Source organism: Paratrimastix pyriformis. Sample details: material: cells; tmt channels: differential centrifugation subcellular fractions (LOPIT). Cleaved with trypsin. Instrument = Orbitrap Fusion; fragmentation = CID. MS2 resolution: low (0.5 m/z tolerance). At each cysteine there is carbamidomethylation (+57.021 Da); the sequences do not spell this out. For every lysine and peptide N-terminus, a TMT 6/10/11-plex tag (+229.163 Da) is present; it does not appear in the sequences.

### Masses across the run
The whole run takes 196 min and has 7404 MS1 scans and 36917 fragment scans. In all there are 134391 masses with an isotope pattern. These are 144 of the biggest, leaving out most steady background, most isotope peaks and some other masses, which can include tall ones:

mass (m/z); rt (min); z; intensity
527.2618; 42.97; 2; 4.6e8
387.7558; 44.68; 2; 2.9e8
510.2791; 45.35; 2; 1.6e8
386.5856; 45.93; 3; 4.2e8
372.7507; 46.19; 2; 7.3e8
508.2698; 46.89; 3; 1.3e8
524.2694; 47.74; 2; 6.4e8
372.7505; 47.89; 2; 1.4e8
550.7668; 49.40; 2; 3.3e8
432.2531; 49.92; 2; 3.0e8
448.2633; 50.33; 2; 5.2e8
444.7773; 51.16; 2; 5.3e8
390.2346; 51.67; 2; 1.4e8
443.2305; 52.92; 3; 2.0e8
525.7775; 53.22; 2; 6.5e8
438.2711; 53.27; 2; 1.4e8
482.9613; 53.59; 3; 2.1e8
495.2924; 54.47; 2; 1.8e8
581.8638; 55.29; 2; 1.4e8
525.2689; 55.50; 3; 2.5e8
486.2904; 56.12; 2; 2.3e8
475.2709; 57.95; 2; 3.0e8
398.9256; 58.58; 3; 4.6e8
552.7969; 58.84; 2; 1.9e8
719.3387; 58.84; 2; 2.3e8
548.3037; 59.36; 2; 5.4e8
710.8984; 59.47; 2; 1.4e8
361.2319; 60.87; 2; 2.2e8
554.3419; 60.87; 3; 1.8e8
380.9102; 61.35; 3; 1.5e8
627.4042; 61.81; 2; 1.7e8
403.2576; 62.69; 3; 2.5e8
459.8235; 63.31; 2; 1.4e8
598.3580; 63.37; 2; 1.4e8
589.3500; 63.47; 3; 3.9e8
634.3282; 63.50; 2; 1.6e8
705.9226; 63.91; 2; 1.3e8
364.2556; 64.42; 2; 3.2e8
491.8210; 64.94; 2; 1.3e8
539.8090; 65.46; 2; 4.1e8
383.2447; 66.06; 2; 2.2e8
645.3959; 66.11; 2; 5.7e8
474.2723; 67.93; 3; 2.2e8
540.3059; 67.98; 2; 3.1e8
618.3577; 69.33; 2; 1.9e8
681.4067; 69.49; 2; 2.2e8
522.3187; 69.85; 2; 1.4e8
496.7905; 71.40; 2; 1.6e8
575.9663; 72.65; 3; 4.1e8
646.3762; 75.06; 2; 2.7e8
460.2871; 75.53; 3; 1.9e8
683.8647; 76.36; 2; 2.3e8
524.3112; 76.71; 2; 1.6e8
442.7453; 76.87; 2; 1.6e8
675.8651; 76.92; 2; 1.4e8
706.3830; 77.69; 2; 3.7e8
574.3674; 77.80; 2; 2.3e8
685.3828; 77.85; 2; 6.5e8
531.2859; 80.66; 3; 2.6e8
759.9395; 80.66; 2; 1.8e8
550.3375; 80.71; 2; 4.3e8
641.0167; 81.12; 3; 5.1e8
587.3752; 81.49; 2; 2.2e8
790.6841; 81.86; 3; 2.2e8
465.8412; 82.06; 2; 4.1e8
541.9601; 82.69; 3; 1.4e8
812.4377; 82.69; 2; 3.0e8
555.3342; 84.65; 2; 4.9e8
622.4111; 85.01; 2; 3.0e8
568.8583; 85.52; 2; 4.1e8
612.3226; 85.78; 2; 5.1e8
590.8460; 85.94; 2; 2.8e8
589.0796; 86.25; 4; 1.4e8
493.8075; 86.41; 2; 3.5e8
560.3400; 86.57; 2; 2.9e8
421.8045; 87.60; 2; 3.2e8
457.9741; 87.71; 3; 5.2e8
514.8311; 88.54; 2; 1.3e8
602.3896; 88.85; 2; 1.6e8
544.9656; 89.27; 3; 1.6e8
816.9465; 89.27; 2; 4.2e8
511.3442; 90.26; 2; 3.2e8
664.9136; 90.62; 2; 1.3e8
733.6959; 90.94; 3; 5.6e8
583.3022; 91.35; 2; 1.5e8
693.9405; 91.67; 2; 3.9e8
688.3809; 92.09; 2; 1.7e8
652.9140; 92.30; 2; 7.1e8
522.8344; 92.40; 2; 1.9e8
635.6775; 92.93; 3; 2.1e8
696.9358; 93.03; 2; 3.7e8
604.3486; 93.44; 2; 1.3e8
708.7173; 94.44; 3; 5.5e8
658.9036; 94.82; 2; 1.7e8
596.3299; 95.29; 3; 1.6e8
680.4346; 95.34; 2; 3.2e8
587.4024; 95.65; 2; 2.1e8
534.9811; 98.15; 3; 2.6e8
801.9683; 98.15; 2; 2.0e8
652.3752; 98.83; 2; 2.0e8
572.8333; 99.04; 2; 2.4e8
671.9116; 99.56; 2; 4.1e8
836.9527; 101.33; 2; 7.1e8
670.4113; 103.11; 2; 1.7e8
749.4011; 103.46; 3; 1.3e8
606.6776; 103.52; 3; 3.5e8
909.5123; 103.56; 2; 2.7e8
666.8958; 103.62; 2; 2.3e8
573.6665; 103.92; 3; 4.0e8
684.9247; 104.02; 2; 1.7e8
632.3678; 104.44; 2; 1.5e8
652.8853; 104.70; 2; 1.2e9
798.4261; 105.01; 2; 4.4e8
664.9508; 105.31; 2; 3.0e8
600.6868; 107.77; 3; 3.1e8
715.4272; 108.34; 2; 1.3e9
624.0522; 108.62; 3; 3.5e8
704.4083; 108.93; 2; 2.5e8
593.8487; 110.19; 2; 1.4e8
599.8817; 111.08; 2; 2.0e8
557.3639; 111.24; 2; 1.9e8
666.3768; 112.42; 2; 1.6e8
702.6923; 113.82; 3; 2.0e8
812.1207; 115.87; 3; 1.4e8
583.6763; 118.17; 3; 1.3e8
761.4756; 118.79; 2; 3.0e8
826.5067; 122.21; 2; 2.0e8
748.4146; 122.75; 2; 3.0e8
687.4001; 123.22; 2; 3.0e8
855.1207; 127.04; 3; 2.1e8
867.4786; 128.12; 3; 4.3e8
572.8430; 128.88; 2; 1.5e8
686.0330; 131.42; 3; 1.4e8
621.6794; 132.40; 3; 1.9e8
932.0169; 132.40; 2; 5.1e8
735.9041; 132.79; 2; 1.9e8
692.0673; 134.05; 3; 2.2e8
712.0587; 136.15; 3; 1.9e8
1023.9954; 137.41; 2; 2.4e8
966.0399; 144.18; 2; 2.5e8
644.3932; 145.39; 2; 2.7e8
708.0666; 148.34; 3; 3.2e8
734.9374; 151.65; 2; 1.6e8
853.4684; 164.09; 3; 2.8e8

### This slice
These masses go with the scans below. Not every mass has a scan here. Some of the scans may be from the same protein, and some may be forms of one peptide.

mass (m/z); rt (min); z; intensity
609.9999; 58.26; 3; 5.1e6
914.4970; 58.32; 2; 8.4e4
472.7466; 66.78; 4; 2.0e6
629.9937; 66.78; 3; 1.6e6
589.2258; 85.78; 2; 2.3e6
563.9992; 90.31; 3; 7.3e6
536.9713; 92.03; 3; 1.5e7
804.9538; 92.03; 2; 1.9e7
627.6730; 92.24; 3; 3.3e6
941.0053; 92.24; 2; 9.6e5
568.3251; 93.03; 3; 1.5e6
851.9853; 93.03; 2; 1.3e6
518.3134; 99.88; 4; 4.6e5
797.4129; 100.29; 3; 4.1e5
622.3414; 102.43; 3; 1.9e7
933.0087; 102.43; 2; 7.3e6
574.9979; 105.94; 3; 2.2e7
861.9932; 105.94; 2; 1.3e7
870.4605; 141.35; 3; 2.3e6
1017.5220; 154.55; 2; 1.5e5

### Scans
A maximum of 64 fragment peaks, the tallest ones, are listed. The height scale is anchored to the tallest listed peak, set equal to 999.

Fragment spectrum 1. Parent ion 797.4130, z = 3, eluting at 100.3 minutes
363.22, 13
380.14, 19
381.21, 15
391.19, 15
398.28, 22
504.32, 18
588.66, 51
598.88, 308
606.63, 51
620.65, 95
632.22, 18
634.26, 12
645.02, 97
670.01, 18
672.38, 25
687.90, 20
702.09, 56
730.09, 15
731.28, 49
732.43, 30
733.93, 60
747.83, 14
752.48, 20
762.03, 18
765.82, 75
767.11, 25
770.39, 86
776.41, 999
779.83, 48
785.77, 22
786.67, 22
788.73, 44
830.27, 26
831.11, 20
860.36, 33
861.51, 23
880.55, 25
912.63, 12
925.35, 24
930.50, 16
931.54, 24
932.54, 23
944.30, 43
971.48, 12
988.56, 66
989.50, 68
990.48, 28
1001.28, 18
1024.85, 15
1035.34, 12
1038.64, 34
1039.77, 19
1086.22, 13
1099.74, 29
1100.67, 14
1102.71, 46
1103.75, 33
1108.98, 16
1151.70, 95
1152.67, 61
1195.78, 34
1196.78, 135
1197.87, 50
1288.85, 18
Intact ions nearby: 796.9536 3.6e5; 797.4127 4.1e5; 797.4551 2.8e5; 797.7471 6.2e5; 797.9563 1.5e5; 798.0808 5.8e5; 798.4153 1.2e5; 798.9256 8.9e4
Match: LAEEM[Oxidation]LGLHYQEVQISER
Estimated probability: 99%
From: Alpha-actinin A (PAPYR_10900, A0ABQ8U4V7)
Peaks accounted for:
y(6): 731.28
y(8) +QE: 988.56
y(9) +Y: 1151.70
y(10)++ +H: 645.02
b(4): 672.38
b(7) +M[Oxidation]LG: 989.50
b(8) +L: 1102.71
b(9)++ +H: 620.65
b(11)++ +YQ: 765.82
b(14)++ +EVQ: 944.30
y(6) M+1: 732.43
b(7) M+1: 990.48
b(8) M+1: 1103.75
y(9) M+1: 1152.67

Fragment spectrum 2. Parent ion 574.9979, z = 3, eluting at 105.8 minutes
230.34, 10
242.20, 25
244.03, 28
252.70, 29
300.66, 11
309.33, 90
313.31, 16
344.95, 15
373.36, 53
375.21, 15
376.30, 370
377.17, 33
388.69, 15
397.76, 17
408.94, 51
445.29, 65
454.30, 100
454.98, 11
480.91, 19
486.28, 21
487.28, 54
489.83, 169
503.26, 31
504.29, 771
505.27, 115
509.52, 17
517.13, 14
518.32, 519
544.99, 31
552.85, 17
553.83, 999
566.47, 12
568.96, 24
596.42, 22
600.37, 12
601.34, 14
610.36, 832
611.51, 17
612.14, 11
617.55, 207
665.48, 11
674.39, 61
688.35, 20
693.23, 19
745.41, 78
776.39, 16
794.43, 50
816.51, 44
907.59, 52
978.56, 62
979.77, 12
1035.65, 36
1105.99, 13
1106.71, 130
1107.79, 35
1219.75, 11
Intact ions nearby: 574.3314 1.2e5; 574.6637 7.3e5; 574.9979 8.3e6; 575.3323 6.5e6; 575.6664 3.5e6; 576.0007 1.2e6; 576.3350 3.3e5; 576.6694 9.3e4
Match: SFDNTLAGAIQK
Estimated probability: 99%
From: Alpha-actinin A (PAPYR_10900, A0ABQ8U4V7)
Peaks accounted for:
y(1) +K: 376.30
y(2) +Q: 504.29
y(2)++: 252.70
y(3) +I: 617.55
y(3)++: 309.33
y(4) +A: 688.35
y(5) +G: 745.41
y(5)++: 373.36
y(6) +A: 816.51
y(6)++: 408.94
b(5): 794.43
b(6) +L: 907.59
b(6)++: 454.30
b(7) +A: 978.56
b(7)++: 489.83
b(8) +G: 1035.65
b(8)++: 518.32
b(9) +A: 1106.71
b(9)++: 553.83
b(10)++ +I: 610.36
b(11)++ +Q: 674.39
y(2)-H2O: 486.28
y(2)-NH3: 487.28
b(6)-H2O++: 445.29
b(9)-H2O++: 544.99
y(1) M+1: 377.17
y(2) M+1: 505.27
b(9) M+1: 1107.79

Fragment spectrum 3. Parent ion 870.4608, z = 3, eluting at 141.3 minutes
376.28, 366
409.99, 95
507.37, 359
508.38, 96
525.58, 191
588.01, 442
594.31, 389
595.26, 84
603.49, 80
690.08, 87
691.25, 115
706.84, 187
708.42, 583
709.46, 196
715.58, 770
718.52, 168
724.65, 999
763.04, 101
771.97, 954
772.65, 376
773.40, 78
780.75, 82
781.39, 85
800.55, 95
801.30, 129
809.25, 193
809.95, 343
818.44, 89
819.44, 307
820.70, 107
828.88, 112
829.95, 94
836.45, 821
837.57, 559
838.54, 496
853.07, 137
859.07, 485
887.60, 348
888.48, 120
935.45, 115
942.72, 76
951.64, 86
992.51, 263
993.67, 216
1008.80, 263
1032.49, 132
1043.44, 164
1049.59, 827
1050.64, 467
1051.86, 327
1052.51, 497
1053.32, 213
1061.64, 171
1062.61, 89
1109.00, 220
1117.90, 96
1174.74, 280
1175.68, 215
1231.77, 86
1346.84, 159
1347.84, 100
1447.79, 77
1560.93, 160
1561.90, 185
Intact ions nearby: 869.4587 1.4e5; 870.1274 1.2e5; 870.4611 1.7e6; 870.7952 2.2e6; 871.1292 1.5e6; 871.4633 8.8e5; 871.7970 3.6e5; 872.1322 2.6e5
Match: IFLDNDNLGDTLGGVQNSMK
Estimated probability: 99%
From: Alpha-actinin A (PAPYR_10900, A0ABQ8U4V7)
Peaks accounted for:
y(1) +K: 376.28
y(2) +M: 507.37
y(3) +S: 594.31
y(4) +N: 708.42
y(5) +Q: 836.45
y(6) +V: 935.45
y(7) +G: 992.51
y(8) +G: 1049.59
y(8)++: 525.58
y(11)++ +DTL: 690.08
b(3) +IFL: 603.49
b(7): 1061.64
b(8) +L: 1174.74
b(8)++: 588.01
b(9) +G: 1231.77
b(10) +D: 1346.84
b(11) +T: 1447.79
b(11)++: 724.65
b(12) +L: 1560.93
b(12)++: 781.39
b(15)++ +GGV: 887.60
b(16)++ +Q: 951.64
b(17)++ +N: 1008.80
b(18)++ +S: 1052.51
b(19)++ +M: 1117.90
y(5)-H2O: 818.44
y(5)-NH3: 819.44
y(8)-NH3: 1032.49
b(11)-H2O++: 715.58
b(12)-H2O++: 771.97
b(13)-H2O++: 800.55
b(16)-H2O++: 942.72
y(12)++ or b(4): 718.52
y(2) M+1: 508.38
y(3) M+1: 595.26
y(4) M+1: 709.46
y(5) M+1: 837.57
y(8) M+1: 1050.64
b(7) M+1: 1062.61
b(8) M+1: 1175.68
b(10) M+1: 1347.84
b(12) M+1: 1561.90

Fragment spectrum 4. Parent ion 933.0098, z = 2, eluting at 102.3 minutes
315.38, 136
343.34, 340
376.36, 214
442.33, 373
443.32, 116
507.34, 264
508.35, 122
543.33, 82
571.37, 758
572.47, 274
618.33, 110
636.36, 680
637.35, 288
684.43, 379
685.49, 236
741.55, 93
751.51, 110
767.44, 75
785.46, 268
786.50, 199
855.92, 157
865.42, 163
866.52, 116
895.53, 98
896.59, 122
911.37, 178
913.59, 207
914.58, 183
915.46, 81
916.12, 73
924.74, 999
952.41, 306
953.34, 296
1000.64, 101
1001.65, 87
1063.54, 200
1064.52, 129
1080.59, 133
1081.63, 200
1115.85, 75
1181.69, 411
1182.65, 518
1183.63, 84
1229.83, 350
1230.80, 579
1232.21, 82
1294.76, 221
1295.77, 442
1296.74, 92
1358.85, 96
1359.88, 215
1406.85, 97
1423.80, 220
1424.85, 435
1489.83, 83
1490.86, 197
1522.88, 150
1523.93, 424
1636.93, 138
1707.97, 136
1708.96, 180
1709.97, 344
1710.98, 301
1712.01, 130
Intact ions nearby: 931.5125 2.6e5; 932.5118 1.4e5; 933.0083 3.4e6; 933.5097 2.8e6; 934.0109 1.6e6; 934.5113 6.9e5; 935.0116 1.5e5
Match: LVELTQSNDEMK
Estimated probability: 99%
From: Alpha-actinin A (PAPYR_10900, A0ABQ8U4V7)
Peaks accounted for:
y(1) +K: 376.36
y(2) +M: 507.34
y(3) +E: 636.36
y(4) +D: 751.51
y(5) +N: 865.42
y(6) +S: 952.41
y(7) +Q: 1080.59
y(8) +T: 1181.69
y(9) +L: 1294.76
y(10) +E: 1423.80
y(11) +V: 1522.88
b(1) +L: 343.34
b(2) +V: 442.33
b(3) +E: 571.37
b(4) +L: 684.43
b(5) +T: 785.46
b(6) +Q: 913.59
b(7) +S: 1000.64
b(9) +ND: 1229.83
b(10) +E: 1358.85
b(11) +M: 1489.83
y(3)-H2O: 618.33
y(7)-NH3: 1063.54
b(5)-H2O: 767.44
b(6)-H2O: 895.53
b(6)-NH3: 896.59
a(1): 315.38
a(3): 543.33
b(2) M+1: 443.32
y(2) M+1: 508.35
b(3) M+1: 572.47
y(3) M+1: 637.35
y(5) M+1: 866.52
y(7)-NH3 M+1: 1064.52

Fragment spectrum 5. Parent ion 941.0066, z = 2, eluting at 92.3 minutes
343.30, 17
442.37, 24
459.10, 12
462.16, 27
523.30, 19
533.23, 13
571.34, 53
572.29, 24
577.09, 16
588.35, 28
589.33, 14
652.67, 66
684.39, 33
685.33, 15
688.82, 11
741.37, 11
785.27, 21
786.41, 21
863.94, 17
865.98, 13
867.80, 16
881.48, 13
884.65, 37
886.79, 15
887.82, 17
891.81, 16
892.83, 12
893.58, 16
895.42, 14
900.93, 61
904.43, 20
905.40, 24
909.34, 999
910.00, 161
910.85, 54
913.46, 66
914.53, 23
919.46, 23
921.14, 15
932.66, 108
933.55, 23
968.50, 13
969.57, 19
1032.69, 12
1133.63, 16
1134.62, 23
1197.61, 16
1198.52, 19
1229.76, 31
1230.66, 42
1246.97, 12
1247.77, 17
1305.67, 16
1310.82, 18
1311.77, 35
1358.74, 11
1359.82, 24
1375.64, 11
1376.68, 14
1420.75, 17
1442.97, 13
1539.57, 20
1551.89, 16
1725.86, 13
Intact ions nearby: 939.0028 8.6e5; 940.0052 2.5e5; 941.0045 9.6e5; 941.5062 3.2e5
Relative to scan 4, the neutral mass is about 15.99 Da heavier. Recurring here: that scan's b(2), b(3), b(4), b(5), b(6) and b(9).
Match: LVELTQSNDEM[Oxidation]K
Estimated probability: 99%
From: Alpha-actinin A (PAPYR_10900, A0ABQ8U4V7)
Peaks accounted for:
b(2) +LV: 442.37
b(3) +E: 571.34
b(4) +L: 684.39
b(5) +T: 785.27
b(6) +Q: 913.46
b(9) +SND: 1229.76
b(3) M+1: 572.29
b(4) M+1: 685.33
b(6) M+1: 914.53

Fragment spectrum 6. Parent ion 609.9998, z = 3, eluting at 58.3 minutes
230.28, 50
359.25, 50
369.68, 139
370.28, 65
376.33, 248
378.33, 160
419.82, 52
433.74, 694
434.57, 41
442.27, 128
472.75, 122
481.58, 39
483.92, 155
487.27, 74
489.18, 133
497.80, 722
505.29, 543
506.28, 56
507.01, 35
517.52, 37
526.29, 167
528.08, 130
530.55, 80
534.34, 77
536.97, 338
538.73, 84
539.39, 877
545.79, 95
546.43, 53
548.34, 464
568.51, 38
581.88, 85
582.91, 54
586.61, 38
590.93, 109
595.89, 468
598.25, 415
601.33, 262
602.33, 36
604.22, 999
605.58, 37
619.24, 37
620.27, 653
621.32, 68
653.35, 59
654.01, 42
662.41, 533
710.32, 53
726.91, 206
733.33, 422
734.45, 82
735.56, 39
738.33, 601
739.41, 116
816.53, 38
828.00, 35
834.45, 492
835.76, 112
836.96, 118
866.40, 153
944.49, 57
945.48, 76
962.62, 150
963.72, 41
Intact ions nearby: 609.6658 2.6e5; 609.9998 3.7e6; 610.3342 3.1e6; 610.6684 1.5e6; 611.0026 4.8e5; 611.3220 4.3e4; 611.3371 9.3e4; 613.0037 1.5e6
Match: ELEHQQTLDEK
Estimated probability: 99%
From: Alpha-actinin A (PAPYR_10900, A0ABQ8U4V7)
Peaks accounted for:
y(1) +K: 376.33
y(2) +E: 505.29
y(3) +D: 620.27
y(4) +L: 733.33
y(5) +T: 834.45
y(6) +Q: 962.62
y(7)++ +Q: 545.79
b(3) +ELE: 601.33
b(4) +H: 738.33
b(4)++: 369.68
b(5) +Q: 866.40
b(5)++: 433.74
b(6)++ +Q: 497.80
b(7)++ +T: 548.34
b(9)++ +LD: 662.41
y(2)-H2O: 487.27
y(6)-H2O: 944.49
y(6)-NH3: 945.48
y(6)-H2O++: 472.75
b(7)-H2O++: 539.39
b(8)-H2O++: 595.89
b(9)-H2O++: 653.35
b(6)-NH3++ or b(6)-H2O++: 489.18
p-H2O+++: 604.22
y(2) M+1: 506.28
y(3) M+1: 621.32
y(4) M+1: 734.45
b(4) M+1: 739.41
y(6) M+1: 963.72

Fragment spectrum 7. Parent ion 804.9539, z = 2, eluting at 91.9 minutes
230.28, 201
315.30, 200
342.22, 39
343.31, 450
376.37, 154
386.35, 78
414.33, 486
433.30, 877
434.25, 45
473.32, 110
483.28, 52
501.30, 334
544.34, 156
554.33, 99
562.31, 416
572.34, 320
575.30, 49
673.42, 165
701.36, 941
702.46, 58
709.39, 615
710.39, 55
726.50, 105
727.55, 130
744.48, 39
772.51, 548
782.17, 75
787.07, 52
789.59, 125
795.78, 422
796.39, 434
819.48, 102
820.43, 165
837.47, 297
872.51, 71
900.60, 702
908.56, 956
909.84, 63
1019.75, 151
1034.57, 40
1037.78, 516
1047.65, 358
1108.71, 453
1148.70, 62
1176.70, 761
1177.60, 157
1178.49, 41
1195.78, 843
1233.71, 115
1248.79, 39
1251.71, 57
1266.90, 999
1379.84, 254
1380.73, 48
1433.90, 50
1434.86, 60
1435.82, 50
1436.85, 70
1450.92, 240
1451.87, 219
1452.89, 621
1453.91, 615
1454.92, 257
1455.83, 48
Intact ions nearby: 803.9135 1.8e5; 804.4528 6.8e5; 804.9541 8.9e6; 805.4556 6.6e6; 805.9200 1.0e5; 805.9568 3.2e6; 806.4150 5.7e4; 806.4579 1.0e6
Match: LASAEAQFEGK
Estimated probability: 99%
From: Alpha-actinin A (PAPYR_10900, A0ABQ8U4V7)
Peaks accounted for:
y(1) +K: 376.37
y(2) +G: 433.30
y(3) +E: 562.31
y(4) +F: 709.39
y(5) +Q: 837.47
y(6) +A: 908.56
y(7) +E: 1037.78
y(8) +A: 1108.71
y(9) +S: 1195.78
y(10) +A: 1266.90
b(1) +L: 343.31
b(2) +A: 414.33
b(3) +S: 501.30
b(4) +A: 572.34
b(5) +E: 701.36
b(6) +A: 772.51
b(7) +Q: 900.60
b(8) +F: 1047.65
b(9) +E: 1176.70
b(10) +G: 1233.71
y(5)-H2O: 819.48
y(5)-NH3: 820.43
y(10)-H2O: 1248.79
b(3)-H2O: 483.28
b(4)-H2O: 554.33
a(1): 315.30
a(2): 386.35
a(3): 473.32
a(5): 673.42
a(6): 744.48
a(7): 872.51
a(9): 1148.70
a(4) or y(3)-H2O: 544.34
a(8) or y(7)-H2O: 1019.75
p-H2O++: 796.39
y(2) M+1: 434.25
b(5) M+1: 702.46
y(4) M+1: 710.39
b(9) M+1: 1177.60

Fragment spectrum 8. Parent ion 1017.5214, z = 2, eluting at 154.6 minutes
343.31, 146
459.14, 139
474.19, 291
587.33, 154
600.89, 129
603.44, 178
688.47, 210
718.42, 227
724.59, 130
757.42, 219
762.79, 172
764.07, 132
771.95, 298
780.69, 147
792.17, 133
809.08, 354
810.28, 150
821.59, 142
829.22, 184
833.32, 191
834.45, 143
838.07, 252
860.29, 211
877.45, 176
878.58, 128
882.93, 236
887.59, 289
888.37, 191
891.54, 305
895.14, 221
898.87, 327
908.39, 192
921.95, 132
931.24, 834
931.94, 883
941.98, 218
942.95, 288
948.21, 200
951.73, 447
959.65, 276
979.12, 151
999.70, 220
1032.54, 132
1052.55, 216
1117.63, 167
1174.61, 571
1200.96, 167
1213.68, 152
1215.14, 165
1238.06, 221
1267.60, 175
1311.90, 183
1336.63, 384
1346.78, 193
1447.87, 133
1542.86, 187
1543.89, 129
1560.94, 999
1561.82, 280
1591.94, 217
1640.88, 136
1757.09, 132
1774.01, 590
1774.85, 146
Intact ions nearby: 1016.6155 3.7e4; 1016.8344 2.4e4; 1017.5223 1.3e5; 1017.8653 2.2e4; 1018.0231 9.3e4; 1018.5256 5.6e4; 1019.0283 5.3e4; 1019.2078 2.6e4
Compared with scan 3, the neutral mass is about 575.33 Da lighter. Shared peaks include scan 3's b(3), b(8), b(10) and b(12). Shifted by that mass: that scan's y(8) to 474.19 (y(5) here).
Match: IFLDNDNLGDTLGGVQN
Estimated probability: 99%
From: Alpha-actinin A (PAPYR_10900, A0ABQ8U4V7)
Peaks accounted for:
y(5): 474.19
y(6) +L: 587.33
y(7) +T: 688.47
y(9) +GD: 860.29
b(1) +I: 343.31
b(3) +FL: 603.44
b(4) +D: 718.42
b(8): 1174.61
b(10) +GD: 1346.78
b(12) +TL: 1560.94
b(15) +GGV: 1774.01
b(9)-H2O: 1213.68
b(12)-H2O: 1542.86
b(12)-H2O M+1: 1543.89
b(12) M+1: 1561.82
b(15) M+1: 1774.85

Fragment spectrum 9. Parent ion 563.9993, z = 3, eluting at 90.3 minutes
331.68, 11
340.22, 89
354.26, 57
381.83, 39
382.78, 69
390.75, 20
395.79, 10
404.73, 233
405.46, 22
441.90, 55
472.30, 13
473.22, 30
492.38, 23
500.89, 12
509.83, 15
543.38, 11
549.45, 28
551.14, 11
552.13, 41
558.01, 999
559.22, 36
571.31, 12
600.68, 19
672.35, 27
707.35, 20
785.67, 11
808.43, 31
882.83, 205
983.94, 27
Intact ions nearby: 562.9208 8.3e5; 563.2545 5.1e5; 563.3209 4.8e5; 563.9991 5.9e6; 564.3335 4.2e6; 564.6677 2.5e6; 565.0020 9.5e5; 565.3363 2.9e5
Match: ENPHTPLTVALLR
Estimated probability: 99%
From: Alpha-actinin A (PAPYR_10900, A0ABQ8U4V7)
Peaks accounted for:
y(6): 672.35
y(8) +PL: 882.83
y(8)++: 441.90
y(9)++ +T: 492.38
b(2) +EN: 473.22
b(4)++ +PH: 354.26
b(5) +T: 808.43
b(5)++: 404.73
p-H2O+++: 558.01

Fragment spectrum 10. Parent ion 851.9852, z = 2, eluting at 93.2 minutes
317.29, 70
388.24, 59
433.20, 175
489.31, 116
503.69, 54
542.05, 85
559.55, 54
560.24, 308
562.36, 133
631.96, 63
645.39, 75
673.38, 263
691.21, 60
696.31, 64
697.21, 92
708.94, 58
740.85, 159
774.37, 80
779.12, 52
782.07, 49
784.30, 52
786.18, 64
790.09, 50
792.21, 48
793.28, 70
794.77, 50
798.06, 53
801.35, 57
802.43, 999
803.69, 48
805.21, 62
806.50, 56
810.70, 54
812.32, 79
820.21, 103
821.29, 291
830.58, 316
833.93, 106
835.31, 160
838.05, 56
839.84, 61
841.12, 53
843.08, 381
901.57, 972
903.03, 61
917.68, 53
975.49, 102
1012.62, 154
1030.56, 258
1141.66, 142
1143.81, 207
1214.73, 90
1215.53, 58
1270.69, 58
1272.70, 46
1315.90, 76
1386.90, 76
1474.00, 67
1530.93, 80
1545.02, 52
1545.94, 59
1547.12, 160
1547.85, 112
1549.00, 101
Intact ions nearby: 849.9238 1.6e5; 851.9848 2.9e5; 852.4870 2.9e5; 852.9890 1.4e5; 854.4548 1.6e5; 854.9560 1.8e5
Match: SATALEPLEEGK
Estimated probability: 99%
From: Alpha-actinin A (PAPYR_10900, A0ABQ8U4V7)
Peaks accounted for:
y(2) +GK: 433.20
y(3) +E: 562.36
y(6) +PLE: 901.57
y(7) +E: 1030.56
y(8) +L: 1143.81
y(9) +A: 1214.73
y(11) +AT: 1386.90
b(1) +S: 317.29
b(2) +A: 388.24
b(3) +T: 489.31
b(4) +A: 560.24
b(5) +L: 673.38
b(6) +E: 802.43
b(8) +PL: 1012.62
b(9) +E: 1141.66
b(10) +E: 1270.69
a(5): 645.39
p-H2O++: 843.08

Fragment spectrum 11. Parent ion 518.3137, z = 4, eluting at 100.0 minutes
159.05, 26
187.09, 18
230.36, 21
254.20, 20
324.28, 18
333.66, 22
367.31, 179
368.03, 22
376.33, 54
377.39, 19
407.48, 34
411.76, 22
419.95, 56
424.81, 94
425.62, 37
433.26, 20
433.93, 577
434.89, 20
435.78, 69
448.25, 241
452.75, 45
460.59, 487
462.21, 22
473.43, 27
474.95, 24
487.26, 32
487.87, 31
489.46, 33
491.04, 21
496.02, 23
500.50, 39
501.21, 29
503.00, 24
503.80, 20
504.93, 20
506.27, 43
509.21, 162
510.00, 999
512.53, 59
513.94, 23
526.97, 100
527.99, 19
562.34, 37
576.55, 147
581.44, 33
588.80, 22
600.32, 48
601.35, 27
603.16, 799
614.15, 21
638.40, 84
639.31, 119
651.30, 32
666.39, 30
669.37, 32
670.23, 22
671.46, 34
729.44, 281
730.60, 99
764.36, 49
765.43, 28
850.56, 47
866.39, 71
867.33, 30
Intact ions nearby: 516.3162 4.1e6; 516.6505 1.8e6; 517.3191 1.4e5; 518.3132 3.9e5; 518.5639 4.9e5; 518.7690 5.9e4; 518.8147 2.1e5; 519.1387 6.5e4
Match: ISGLEHWVADKK
Estimated probability: 99%
From: Alpha-actinin A (PAPYR_10900, A0ABQ8U4V7)
Peaks accounted for:
y(1) +K: 376.33
y(2)++ +K: 367.31
y(4)++ +AD: 460.59
y(5)++ +V: 510.00
y(6)++ +W: 603.16
y(7)++ +H: 671.46
y(7)+++: 448.25
b(3) +ISG: 487.26
b(4) +L: 600.32
b(5) +E: 729.44
b(6) +H: 866.39
b(6)++: 433.93
b(7)++ +W: 526.97
b(8)++ +V: 576.55
b(10)++ +AD: 669.37
y(3)++ or b(6)-H2O++: 424.81
imm. W: 159.05
y(1) M+1: 377.39
b(5) M+1: 730.60
b(6) M+1: 867.33

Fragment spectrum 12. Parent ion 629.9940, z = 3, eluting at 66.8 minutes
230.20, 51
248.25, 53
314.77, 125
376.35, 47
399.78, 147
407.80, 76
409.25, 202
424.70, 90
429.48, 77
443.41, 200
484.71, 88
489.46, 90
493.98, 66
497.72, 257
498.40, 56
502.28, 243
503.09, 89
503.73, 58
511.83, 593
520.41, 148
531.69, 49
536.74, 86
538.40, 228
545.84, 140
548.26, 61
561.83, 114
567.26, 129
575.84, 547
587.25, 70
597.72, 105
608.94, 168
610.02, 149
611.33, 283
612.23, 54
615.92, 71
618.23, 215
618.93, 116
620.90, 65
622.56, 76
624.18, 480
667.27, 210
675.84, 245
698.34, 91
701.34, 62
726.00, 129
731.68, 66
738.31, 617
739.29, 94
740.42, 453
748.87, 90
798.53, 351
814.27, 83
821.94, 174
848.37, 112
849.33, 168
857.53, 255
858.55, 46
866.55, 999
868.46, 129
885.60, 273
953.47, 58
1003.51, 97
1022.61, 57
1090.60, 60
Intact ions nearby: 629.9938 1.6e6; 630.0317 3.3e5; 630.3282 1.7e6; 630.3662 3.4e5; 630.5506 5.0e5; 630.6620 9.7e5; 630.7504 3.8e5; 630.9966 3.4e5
Match: RLEWAHQAEEYAR
Estimated probability: 99%
From: Alpha-actinin A (PAPYR_10900, A0ABQ8U4V7)
Peaks accounted for:
y(3) +YAR: 409.25
y(4) +E: 538.40
y(5) +E: 667.27
y(6) +A: 738.31
y(7) +Q: 866.55
y(8) +H: 1003.51
y(8)++: 502.28
b(3)++ +RLE: 314.77
b(4)++ +W: 407.80
b(5) +A: 885.60
b(5)++: 443.41
b(6) +H: 1022.61
b(6)++: 511.83
b(7)++ +Q: 575.84
b(9)++ +AE: 675.84
b(10)++ +E: 740.42
b(11)++ +Y: 821.94
b(5)-NH3: 868.46
b(8)++ or b(3)-NH3: 611.33
b(12)++ or a(5): 857.53
p-H2O+++: 624.18
y(6) M+1: 739.29

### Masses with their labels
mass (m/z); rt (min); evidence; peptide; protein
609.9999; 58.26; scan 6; ELEHQQTLDEK; Alpha-actinin A (A0ABQ8U4V7)
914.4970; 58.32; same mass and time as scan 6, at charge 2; ELEHQQTLDEK; Alpha-actinin A (A0ABQ8U4V7)
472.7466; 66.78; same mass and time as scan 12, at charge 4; RLEWAHQAEEYAR; Alpha-actinin A (A0ABQ8U4V7)
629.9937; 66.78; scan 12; RLEWAHQAEEYAR; Alpha-actinin A (A0ABQ8U4V7)
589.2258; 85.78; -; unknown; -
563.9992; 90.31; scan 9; ENPHTPLTVALLR; Alpha-actinin A (A0ABQ8U4V7)
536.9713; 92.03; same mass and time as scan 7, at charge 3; LASAEAQFEGK; Alpha-actinin A (A0ABQ8U4V7)
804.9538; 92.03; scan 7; LASAEAQFEGK; Alpha-actinin A (A0ABQ8U4V7)
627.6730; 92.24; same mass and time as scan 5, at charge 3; LVELTQSNDEM[Oxidation]K; Alpha-actinin A (A0ABQ8U4V7)
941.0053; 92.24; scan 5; LVELTQSNDEM[Oxidation]K; Alpha-actinin A (A0ABQ8U4V7)
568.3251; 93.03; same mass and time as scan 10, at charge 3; SATALEPLEEGK; Alpha-actinin A (A0ABQ8U4V7)
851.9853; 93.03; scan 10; SATALEPLEEGK; Alpha-actinin A (A0ABQ8U4V7)
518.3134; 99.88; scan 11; ISGLEHWVADKK; Alpha-actinin A (A0ABQ8U4V7)
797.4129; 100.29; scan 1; LAEEM[Oxidation]LGLHYQEVQISER; Alpha-actinin A (A0ABQ8U4V7)
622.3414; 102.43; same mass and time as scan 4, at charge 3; LVELTQSNDEMK; Alpha-actinin A (A0ABQ8U4V7)
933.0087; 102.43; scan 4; LVELTQSNDEMK; Alpha-actinin A (A0ABQ8U4V7)
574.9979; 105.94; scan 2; SFDNTLAGAIQK; Alpha-actinin A (A0ABQ8U4V7)
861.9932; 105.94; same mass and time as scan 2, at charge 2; SFDNTLAGAIQK; Alpha-actinin A (A0ABQ8U4V7)
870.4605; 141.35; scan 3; IFLDNDNLGDTLGGVQNSMK; Alpha-actinin A (A0ABQ8U4V7)
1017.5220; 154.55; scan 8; IFLDNDNLGDTLGGVQN; Alpha-actinin A (A0ABQ8U4V7)

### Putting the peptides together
- Scans 1, 2, 3, 4, 5, 6, 7, 8, 9, 10, 11 and 12: 11 peptides of Alpha-actinin A (PAPYR_10900, A0ABQ8U4V7). These scans cover residues 243-254, 279-290, 421-463, 486-503, 643-653, 684-695, 729-741 and 967-979 of its 1554 residues.